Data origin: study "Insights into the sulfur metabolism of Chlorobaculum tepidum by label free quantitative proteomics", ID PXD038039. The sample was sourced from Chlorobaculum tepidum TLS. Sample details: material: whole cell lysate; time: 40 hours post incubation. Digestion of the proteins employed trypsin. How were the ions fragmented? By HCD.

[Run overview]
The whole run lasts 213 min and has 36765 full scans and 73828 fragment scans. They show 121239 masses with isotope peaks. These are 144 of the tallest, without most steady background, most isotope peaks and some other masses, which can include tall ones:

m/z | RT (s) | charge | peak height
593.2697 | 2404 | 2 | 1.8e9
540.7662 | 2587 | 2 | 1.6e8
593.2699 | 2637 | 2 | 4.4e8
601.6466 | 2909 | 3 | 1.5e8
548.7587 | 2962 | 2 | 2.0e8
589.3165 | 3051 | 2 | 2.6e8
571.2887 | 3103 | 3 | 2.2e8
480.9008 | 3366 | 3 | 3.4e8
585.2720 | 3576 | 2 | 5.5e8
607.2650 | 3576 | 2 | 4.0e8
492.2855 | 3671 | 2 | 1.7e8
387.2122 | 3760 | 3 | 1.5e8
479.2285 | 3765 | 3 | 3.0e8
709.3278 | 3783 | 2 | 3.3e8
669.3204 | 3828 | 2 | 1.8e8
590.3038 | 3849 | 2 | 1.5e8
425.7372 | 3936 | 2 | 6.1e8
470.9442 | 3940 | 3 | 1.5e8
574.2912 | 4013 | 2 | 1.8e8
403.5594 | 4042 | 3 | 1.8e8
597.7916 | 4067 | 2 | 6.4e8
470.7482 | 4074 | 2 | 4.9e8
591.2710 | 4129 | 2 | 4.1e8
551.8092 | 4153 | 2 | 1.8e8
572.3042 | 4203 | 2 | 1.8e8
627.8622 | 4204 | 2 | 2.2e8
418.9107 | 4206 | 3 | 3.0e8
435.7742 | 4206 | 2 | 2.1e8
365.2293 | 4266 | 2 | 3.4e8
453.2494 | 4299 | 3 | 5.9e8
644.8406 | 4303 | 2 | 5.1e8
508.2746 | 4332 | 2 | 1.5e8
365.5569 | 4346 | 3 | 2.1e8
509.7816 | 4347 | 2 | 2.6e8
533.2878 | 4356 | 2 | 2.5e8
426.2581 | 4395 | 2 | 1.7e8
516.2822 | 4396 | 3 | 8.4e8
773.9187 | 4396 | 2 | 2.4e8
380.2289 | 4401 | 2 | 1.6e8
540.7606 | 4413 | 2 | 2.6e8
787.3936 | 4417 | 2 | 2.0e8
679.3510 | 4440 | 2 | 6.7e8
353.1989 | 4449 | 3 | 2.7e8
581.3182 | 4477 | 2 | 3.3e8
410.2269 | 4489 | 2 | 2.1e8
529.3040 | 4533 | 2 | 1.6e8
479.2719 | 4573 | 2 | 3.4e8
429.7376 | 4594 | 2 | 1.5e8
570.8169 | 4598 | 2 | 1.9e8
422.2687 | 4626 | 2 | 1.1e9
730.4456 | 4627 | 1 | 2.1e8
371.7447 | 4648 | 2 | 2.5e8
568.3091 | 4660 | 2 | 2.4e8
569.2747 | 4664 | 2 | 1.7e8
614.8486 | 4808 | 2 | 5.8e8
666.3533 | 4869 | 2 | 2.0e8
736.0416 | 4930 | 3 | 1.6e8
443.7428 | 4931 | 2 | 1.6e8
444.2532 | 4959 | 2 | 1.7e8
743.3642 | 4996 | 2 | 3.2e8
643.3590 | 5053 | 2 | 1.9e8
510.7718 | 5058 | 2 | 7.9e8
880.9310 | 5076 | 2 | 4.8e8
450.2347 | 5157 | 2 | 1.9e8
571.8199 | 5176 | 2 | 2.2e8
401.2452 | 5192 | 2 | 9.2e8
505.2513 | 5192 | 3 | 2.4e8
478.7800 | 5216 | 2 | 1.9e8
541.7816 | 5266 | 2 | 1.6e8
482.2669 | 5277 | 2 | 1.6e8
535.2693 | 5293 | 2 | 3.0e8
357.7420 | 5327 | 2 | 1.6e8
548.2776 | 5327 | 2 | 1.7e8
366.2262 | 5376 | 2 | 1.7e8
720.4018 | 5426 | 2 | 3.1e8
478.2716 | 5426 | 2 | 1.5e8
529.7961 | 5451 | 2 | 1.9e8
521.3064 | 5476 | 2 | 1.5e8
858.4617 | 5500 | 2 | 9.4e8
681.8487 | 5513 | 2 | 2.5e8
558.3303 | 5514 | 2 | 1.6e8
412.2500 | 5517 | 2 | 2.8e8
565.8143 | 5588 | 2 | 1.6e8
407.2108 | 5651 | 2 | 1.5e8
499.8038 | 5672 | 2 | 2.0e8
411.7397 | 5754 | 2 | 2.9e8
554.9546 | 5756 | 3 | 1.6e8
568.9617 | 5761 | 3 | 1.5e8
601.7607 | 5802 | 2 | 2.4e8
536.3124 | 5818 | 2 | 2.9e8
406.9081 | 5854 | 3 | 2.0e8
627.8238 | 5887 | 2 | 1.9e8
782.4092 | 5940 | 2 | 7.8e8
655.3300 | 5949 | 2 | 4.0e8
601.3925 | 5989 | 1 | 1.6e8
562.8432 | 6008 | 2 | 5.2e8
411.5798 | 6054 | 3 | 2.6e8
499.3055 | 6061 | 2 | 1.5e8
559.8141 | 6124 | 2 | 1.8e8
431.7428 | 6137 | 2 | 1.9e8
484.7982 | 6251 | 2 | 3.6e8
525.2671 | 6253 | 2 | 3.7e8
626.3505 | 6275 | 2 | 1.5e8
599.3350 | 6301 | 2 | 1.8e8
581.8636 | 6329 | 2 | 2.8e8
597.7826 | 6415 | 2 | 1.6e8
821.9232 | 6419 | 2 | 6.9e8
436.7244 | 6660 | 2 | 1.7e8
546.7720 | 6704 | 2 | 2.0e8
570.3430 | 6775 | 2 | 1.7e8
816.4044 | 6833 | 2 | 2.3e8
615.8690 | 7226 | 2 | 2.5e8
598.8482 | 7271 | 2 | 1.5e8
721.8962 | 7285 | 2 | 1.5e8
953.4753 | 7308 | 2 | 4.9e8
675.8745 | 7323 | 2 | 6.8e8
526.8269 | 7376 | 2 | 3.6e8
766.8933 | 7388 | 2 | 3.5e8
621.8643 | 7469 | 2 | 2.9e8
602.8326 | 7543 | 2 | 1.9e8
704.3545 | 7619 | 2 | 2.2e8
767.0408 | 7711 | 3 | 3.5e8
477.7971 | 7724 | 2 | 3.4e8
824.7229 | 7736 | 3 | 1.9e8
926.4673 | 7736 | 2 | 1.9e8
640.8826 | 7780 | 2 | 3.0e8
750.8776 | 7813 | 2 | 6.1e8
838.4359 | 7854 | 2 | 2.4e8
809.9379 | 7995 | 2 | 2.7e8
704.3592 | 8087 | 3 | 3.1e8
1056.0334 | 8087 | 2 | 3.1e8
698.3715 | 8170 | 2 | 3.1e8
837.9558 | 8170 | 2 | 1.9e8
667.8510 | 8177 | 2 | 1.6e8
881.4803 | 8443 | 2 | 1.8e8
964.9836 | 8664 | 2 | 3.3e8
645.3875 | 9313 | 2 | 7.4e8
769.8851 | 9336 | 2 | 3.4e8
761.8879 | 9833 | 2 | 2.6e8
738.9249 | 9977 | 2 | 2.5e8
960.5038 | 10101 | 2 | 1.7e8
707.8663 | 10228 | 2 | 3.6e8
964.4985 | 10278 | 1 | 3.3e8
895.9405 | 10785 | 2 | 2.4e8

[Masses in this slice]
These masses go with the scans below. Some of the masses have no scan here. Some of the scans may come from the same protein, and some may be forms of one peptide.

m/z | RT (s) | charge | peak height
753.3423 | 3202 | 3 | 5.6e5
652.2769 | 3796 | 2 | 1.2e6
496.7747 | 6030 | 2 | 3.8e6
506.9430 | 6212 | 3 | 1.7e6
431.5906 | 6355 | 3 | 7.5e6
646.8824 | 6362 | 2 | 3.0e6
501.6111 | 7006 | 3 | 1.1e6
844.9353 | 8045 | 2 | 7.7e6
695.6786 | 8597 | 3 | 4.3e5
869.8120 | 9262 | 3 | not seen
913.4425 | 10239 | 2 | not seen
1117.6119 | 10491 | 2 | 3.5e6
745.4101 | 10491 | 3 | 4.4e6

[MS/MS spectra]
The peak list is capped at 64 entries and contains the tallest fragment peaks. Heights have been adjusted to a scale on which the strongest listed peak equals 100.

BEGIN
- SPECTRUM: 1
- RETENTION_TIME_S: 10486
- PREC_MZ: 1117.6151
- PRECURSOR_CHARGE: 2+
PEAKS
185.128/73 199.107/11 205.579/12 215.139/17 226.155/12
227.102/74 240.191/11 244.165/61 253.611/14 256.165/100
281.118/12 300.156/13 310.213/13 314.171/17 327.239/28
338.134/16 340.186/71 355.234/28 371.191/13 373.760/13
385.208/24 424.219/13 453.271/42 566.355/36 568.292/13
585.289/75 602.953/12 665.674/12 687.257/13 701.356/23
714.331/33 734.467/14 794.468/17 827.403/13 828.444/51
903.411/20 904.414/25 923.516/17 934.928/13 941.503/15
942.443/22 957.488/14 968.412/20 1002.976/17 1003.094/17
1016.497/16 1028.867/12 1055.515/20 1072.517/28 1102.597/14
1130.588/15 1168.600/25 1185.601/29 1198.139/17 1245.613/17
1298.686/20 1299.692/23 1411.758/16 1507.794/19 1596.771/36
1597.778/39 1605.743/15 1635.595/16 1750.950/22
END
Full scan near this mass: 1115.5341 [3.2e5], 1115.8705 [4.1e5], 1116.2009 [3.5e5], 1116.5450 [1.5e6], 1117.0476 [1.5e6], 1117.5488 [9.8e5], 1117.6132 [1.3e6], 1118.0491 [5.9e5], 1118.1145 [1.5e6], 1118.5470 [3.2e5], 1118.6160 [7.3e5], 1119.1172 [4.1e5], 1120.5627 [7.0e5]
First choice: ALAVEPEILLLDEPTSALDPK (0.99)
Protein: Phosphate import ATP-binding protein PstB (pstB, Q8KDZ5)
Peak labels: 244.165 [y2 +PK] | 828.444 [y8] | 957.488 [y9 +E] | 1072.517 [y10 +D] | 1185.601 [y11 +L] | 1298.686 [y12 +L] | 1411.758 [y13 +L] | 1750.950 [y16 +PEI] | 185.128 [b2 +AL] | 256.165 [b3 +A] | 355.234 [b4 +V] | 226.155 [y2-H2O] | 327.239 [a4] | 300.156 [internal AVE] | 340.186 [internal PEI] | 453.271 [internal PEIL] | 566.355 [internal PEILL] | 585.289 [internal PTSALD] | 1299.692 [y12 13C]

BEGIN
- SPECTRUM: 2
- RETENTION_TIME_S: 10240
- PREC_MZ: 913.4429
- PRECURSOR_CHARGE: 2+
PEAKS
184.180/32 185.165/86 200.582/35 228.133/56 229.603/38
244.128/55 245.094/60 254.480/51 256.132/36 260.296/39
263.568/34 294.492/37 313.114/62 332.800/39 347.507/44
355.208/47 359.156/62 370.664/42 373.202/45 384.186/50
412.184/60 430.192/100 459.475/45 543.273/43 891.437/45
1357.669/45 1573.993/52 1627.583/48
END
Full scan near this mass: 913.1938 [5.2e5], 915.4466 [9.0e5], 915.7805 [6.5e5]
First choice: none found
Some peaks fit a peptide that may have been co-isolated: SGVDAILVGDSASNVFAGHSTTLPM[+15.9949]TVDEMIYHAK (4+, m/z 913.19): 244.128 [b3] | 355.208 [y3] | 359.156 [b4] | 430.192 [b5] | 891.437 [y7]

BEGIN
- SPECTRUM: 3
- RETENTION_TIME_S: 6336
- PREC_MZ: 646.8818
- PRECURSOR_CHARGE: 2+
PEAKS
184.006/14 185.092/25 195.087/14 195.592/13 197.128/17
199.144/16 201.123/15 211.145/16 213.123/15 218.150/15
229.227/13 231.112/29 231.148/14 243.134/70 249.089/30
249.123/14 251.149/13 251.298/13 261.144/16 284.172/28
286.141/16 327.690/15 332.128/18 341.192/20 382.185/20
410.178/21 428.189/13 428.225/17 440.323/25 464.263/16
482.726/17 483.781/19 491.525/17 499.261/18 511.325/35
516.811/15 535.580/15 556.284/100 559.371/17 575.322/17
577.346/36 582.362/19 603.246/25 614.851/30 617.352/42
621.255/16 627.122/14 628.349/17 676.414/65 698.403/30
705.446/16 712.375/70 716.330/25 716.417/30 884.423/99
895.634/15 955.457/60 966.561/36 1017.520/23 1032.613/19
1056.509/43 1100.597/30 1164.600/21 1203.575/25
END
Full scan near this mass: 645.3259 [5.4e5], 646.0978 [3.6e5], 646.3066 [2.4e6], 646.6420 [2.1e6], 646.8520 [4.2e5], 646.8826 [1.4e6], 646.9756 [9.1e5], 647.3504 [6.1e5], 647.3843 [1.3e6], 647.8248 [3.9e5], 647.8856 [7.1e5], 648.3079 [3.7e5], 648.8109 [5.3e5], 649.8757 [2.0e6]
First choice: VVQHLVKVEEL (0.99)
Protein: Large ribosomal subunit protein uL30 (rpmD, Q8KAI9)
Peak labels: 261.144 [y2 +EL] | 617.352 [y5 +KVE] | 716.417 [y6 +V] | 966.561 [y8 +HL] | 483.781 [y8^2] | 199.144 [b2 +VV] | 464.263 [b4 +QH] | 577.346 [b5 +L] | 676.414 [b6 +V] | 1032.613 [b9 +KVE] | 516.811 [b9^2] | 243.134 [y2-H2O] | 698.403 [y6-H2O] | 440.323 [internal LVKV]
Apparently also in the isolation window: M[+15.9949]TTVDGLFTAGDGVGASGHK (3+, m/z 646.31): 249.089 [b2] | 284.172 [y2] | 341.192 [y3] | 428.225 [y4] | 499.261 [y5] | 556.284 [y6] | 621.255 [b6] | 712.375 [y8] | 884.423 [y10] | 955.457 [y11] | 1056.509 [y12] | 1203.575 [y13]

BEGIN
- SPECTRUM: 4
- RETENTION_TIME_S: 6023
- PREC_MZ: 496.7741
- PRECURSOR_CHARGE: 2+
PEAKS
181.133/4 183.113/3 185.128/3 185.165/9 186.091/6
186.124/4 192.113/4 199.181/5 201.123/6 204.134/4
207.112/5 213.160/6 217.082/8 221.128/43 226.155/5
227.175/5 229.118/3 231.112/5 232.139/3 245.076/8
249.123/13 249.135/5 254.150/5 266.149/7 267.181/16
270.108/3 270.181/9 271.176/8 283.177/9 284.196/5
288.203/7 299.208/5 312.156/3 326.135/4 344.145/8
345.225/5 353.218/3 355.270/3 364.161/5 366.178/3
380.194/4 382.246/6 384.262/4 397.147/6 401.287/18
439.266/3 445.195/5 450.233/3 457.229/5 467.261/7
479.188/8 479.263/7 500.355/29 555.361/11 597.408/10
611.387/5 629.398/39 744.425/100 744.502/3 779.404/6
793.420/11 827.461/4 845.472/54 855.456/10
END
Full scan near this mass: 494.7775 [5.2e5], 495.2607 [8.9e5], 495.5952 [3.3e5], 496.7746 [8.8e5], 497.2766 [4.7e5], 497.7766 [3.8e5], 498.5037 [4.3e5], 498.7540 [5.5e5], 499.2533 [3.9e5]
First choice: FTDEVLLR (0.99)
Protein: Phosphate import ATP-binding protein PstB (pstB, Q8KDZ5)
Peak labels: 288.203 [y2 +LR] | 401.287 [y3 +L] | 500.355 [y4 +V] | 629.398 [y5 +E] | 744.425 [y6 +D] | 845.472 [y7 +T] | 249.123 [b2 +FT] | 271.176 [y2-NH3] | 384.262 [y3-NH3] | 611.387 [y5-H2O] | 827.461 [y7-H2O] | 231.112 [b2-H2O] | 221.128 [a2] | 185.165 [internal VL-CO] | 199.181 [internal LL-CO] | 201.123 [internal EV-CO] | 213.160 [internal VL] | 217.082 [internal TD] | 227.175 [internal LL] | 229.118 [internal EV] | 245.076 [internal DE] | 326.135 [internal DEV-H2O] | 344.145 [internal DEV] | 445.195 [internal TDEV] | 457.229 [internal DEVL]

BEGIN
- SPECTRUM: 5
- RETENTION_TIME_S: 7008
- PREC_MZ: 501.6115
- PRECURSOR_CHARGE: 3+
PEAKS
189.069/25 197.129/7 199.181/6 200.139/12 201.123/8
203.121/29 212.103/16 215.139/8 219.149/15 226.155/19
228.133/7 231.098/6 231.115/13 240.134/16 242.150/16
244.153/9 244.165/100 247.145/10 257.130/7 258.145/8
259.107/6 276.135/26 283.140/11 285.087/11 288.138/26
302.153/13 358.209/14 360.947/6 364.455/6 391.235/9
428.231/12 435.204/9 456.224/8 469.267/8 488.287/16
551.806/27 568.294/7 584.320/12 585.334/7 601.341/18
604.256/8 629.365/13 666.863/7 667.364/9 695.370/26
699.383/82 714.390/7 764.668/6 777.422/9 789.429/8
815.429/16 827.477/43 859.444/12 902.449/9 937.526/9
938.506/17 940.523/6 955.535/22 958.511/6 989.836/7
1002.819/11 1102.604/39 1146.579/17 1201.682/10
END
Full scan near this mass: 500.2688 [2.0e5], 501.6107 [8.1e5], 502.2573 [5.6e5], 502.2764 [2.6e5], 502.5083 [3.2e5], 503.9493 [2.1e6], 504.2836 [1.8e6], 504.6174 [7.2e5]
First choice: IGMVFQKPNPFPK (0.99)
Protein: Phosphate import ATP-binding protein PstB (pstB, Q8KDZ5)
Peak labels: 244.165 [y2 +PK] | 391.235 [y3 +F] | 488.287 [y4 +P] | 699.383 [y6 +PN] | 827.477 [y7 +K] | 955.535 [y8 +Q] | 1102.604 [y9 +F] | 551.806 [y9^2] | 1201.682 [y10 +V] | 601.341 [y10^2] | 666.863 [y11^2 +M] | 695.370 [y12^2 +G] | 302.153 [b3 +IGM] | 226.155 [y2-H2O] | 938.506 [y8-NH3] | 189.069 [internal GM] | 203.121 [internal MV-CO] | 212.103 [internal PN] | 219.149 [internal VF-CO] | 231.115 [internal MV] | 247.145 [internal VF] | 276.135 [internal FQ] | 288.138 [internal GMV] | 435.204 [internal GMVF] | 456.224 [internal PNPF] | 667.364 [y11^2 13C]

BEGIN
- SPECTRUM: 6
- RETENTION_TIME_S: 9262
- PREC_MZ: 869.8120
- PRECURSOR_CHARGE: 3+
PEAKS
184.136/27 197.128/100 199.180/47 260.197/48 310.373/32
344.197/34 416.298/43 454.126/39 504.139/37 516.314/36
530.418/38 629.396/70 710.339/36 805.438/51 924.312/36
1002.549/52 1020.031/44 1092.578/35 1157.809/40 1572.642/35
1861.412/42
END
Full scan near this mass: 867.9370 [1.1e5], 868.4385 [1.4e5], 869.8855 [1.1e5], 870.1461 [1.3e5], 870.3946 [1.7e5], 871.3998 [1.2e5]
First choice: unknown

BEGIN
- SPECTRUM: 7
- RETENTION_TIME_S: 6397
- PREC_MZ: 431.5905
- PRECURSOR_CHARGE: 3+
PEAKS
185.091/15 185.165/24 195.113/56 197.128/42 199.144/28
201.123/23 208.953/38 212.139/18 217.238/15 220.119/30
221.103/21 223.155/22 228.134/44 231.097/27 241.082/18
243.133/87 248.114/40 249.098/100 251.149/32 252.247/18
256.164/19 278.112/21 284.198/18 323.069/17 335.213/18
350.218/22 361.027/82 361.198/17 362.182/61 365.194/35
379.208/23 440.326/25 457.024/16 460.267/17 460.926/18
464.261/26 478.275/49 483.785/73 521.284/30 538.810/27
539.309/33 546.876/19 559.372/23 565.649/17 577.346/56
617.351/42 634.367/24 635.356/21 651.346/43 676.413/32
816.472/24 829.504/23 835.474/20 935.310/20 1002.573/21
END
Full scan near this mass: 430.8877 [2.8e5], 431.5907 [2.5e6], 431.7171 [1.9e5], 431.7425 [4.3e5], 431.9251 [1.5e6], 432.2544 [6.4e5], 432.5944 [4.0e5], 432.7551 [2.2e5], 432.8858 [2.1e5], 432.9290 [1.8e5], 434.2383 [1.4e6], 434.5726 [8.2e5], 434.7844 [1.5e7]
Same neutral mass as scan 3, in a different charge state. Recurring here: that scan's b2, b4, b5, b6, y5 and y8^2.
First choice: VVQHLVKVEEL (0.99)
Protein: Large ribosomal subunit protein uL30 (rpmD, Q8KAI9)
Peak labels: 617.351 [y5] | 829.504 [y7 +LV] | 483.785 [y8^2 +H] | 199.144 [b2 +VV] | 464.261 [b4 +QH] | 577.346 [b5 +L] | 676.413 [b6 +V] | 243.133 [y2-H2O] | 538.810 [y9-H2O^2] | 350.218 [internal HLV] | 365.194 [internal VQH] | 379.208 [internal QHL] | 440.326 [internal LVKV] | 478.275 [internal VQHL] | 539.309 [y9-H2O^2 13C]

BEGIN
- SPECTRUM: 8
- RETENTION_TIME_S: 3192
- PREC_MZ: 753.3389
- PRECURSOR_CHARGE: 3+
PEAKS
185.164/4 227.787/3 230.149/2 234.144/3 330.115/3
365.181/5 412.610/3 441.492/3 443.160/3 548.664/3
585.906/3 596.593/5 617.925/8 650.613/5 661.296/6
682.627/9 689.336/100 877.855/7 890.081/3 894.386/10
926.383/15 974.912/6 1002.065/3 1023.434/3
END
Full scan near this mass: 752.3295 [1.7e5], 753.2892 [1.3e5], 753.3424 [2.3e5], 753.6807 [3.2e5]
First choice: none found

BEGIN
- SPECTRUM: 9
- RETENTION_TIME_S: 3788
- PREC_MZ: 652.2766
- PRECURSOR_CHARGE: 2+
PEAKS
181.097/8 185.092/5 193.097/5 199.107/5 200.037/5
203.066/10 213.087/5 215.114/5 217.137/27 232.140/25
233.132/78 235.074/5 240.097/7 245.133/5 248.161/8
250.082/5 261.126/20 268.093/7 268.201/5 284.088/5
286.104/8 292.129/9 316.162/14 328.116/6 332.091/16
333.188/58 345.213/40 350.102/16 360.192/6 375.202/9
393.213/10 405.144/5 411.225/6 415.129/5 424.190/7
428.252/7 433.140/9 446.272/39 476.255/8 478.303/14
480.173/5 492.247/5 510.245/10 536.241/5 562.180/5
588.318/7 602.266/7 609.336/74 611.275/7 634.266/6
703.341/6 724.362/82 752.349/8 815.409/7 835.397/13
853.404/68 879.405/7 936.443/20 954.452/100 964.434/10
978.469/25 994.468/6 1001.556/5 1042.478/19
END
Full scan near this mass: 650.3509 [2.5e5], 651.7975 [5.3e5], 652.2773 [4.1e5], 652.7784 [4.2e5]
First choice: DSM[+15.9949]TEDYITGR (0.99)
Protein: Phosphate import ATP-binding protein PstB (pstB, Q8KDZ5)
Peak labels: 232.140 [y2 +GR] | 333.188 [y3 +T] | 446.272 [y4 +I] | 609.336 [y5 +Y] | 724.362 [y6 +D] | 853.404 [y7 +E] | 954.452 [y8 +T] | 203.066 [b2 +DS] | 350.102 [b3 +M[+15.9949]] | 215.114 [y2-NH3] | 316.162 [y3-NH3] | 835.397 [y7-H2O] | 936.443 [y8-H2O] | 286.104 [b3-CH4SO] | 332.091 [b3-H2O] | 433.140 [b4-H2O] | 562.180 [b5-H2O] | 235.074 [internal SM[+15.9949]]
Apparently also in the isolation window: M[+15.9949]IYQM[+15.9949]QMPTK (2+, m/z 651.80): 248.161 [y2] | 261.126 [b2] | 345.213 [y3] | 424.190 [b3] | 476.255 [y4] | 879.405 [y7]

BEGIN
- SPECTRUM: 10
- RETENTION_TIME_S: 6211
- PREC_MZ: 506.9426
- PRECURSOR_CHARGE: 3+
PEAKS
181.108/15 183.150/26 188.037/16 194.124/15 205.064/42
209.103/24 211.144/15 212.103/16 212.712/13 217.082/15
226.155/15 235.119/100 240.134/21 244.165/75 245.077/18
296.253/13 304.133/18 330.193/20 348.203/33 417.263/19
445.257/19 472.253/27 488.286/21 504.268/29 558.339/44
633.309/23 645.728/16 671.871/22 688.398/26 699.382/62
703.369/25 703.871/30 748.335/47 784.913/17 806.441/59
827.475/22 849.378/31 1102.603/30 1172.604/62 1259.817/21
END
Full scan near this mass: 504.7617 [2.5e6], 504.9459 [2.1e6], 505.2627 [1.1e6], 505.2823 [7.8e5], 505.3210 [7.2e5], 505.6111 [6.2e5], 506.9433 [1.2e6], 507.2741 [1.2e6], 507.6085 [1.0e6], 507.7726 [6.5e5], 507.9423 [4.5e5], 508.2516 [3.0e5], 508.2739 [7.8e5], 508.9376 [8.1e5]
Relative to scan 5, this peptide measures about 15.99 Da heavier. Recurring here: scan 5's y2, y4, y6, y7 and y9. Shifted by that mass, divided by the ion's charge: scan 5's y12^2 to 703.369.
First choice: IGM[+15.9949]VFQKPNPFPK (0.99)
Protein: Phosphate import ATP-binding protein PstB (pstB, Q8KDZ5)
Peak labels: 244.165 [y2 +PK] | 488.286 [y4 +PF] | 699.382 [y6 +PN] | 827.475 [y7 +K] | 1102.603 [y9 +FQ] | 703.369 [y12^2 +GM[+15.9949]V] | 226.155 [y2-H2O] | 304.133 [internal GM[+15.9949]V] | 703.871 [y12^2 13C]
Apparently also in the isolation window: IPHPILTDEDLEK (3+, m/z 507.27): 211.144 [b2] | 348.203 [b3] | 445.257 [b4] | 504.268 [y4] | 558.339 [b5] | 633.309 [y5] | 748.335 [y6] | 849.378 [y7] | 1172.604 [y10]

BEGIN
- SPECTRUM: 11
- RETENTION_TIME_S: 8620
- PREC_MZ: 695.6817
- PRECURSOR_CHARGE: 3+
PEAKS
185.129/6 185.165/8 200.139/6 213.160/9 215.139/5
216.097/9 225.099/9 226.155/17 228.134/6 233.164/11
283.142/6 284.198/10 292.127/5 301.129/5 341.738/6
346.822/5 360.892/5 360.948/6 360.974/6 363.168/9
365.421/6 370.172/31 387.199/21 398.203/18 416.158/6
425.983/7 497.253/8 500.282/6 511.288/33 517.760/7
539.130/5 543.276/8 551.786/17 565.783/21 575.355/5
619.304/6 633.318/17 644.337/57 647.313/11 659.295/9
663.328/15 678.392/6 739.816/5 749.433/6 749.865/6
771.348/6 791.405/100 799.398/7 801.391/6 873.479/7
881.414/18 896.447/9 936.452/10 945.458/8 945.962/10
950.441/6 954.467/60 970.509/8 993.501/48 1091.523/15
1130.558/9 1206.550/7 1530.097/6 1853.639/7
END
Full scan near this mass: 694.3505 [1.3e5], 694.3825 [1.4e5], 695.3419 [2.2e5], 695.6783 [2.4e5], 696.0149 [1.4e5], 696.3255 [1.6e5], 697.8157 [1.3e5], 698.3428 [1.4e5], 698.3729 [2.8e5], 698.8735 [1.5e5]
First choice: unassigned

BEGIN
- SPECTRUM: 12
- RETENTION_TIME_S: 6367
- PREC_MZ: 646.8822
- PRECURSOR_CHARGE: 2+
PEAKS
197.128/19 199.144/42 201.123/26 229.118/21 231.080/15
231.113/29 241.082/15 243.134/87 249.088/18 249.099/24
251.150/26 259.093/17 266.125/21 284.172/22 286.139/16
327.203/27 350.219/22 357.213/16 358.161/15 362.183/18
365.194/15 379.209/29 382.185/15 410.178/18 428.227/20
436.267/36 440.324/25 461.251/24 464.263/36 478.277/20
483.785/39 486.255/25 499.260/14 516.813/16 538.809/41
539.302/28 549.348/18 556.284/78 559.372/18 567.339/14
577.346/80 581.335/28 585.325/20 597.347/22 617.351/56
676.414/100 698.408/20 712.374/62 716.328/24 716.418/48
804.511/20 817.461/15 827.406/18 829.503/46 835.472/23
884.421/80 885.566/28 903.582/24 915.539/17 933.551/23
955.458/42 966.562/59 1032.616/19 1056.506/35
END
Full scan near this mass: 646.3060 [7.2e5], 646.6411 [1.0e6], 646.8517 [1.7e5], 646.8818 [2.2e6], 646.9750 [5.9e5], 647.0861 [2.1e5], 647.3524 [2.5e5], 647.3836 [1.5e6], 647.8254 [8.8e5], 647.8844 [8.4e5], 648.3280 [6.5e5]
Same neutral mass as scan 7, in a different charge state. The peaks in common include scan 7's b2, b4, b5, b6, y5, y7 and y8^2.
First choice: VVQHLVKVEEL (0.99)
Protein: Large ribosomal subunit protein uL30 (rpmD, Q8KAI9)
Peak labels: 617.351 [y5] | 716.418 [y6 +V] | 829.503 [y7 +L] | 966.562 [y8 +H] | 483.785 [y8^2] | 597.347 [y10^2 +VQ] | 199.144 [b2 +VV] | 327.203 [b3 +Q] | 464.263 [b4 +H] | 577.346 [b5 +L] | 676.414 [b6 +V] | 804.511 [b7 +K] | 903.582 [b8 +V] | 1032.616 [b9 +E] | 516.813 [b9^2] | 581.335 [b10^2 +E] | 243.134 [y2-H2O] | 698.408 [y6-H2O] | 538.809 [y9-H2O^2] | 539.302 [y9-NH3^2] | 885.566 [b8-H2O] | 436.267 [a4] | 549.348 [a5] | 201.123 [internal VE-CO] | 229.118 [internal VE] | 241.082 [internal EE-H2O] | 251.150 [internal HL] | 259.093 [internal EE] | 266.125 [internal QH] | 350.219 [internal HLV] | 357.213 [internal KVE] | 358.161 [internal VEE] | 365.194 [internal VQH] | 379.209 [internal QHL] | 440.324 [internal LVKV] | 478.277 [internal VQHL] | 486.255 [internal KVEE]
Apparently also in the isolation window: M[+15.9949]TTVDGLFTAGDGVGASGHK (3+, m/z 646.31): 249.088 [b2] | 284.172 [y2] | 428.227 [y4] | 499.260 [y5] | 556.284 [y6] | 712.374 [y8] | 827.406 [y9] | 884.421 [y10] | 955.458 [y11] | 1056.506 [y12]

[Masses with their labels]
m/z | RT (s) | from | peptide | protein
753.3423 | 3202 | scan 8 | unknown | -
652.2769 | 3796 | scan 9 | DSM[+15.9949]TEDYITGR | pstB
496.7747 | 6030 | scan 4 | FTDEVLLR | pstB
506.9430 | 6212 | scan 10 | IGM[+15.9949]VFQKPNPFPK | pstB
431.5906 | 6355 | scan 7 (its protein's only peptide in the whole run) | VVQHLVKVEEL | rpmD (rests on one peptide)
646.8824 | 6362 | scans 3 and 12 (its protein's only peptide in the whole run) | VVQHLVKVEEL | rpmD (rests on one peptide)
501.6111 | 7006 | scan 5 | IGMVFQKPNPFPK | pstB
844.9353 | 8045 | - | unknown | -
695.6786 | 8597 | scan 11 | unknown | -
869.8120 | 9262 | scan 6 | unknown | -
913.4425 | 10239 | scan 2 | unknown | -
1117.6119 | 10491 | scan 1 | ALAVEPEILLLDEPTSALDPK | pstB
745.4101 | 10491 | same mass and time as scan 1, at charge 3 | ALAVEPEILLLDEPTSALDPK | pstB

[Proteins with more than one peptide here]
- Scans 1, 4, 5, 9 and 10: 4 peptides of Phosphate import ATP-binding protein PstB (pstB, Q8KDZ5). These scans cover residues 112-119, 122-134, 196-216 and 274-284 of its 286 residues.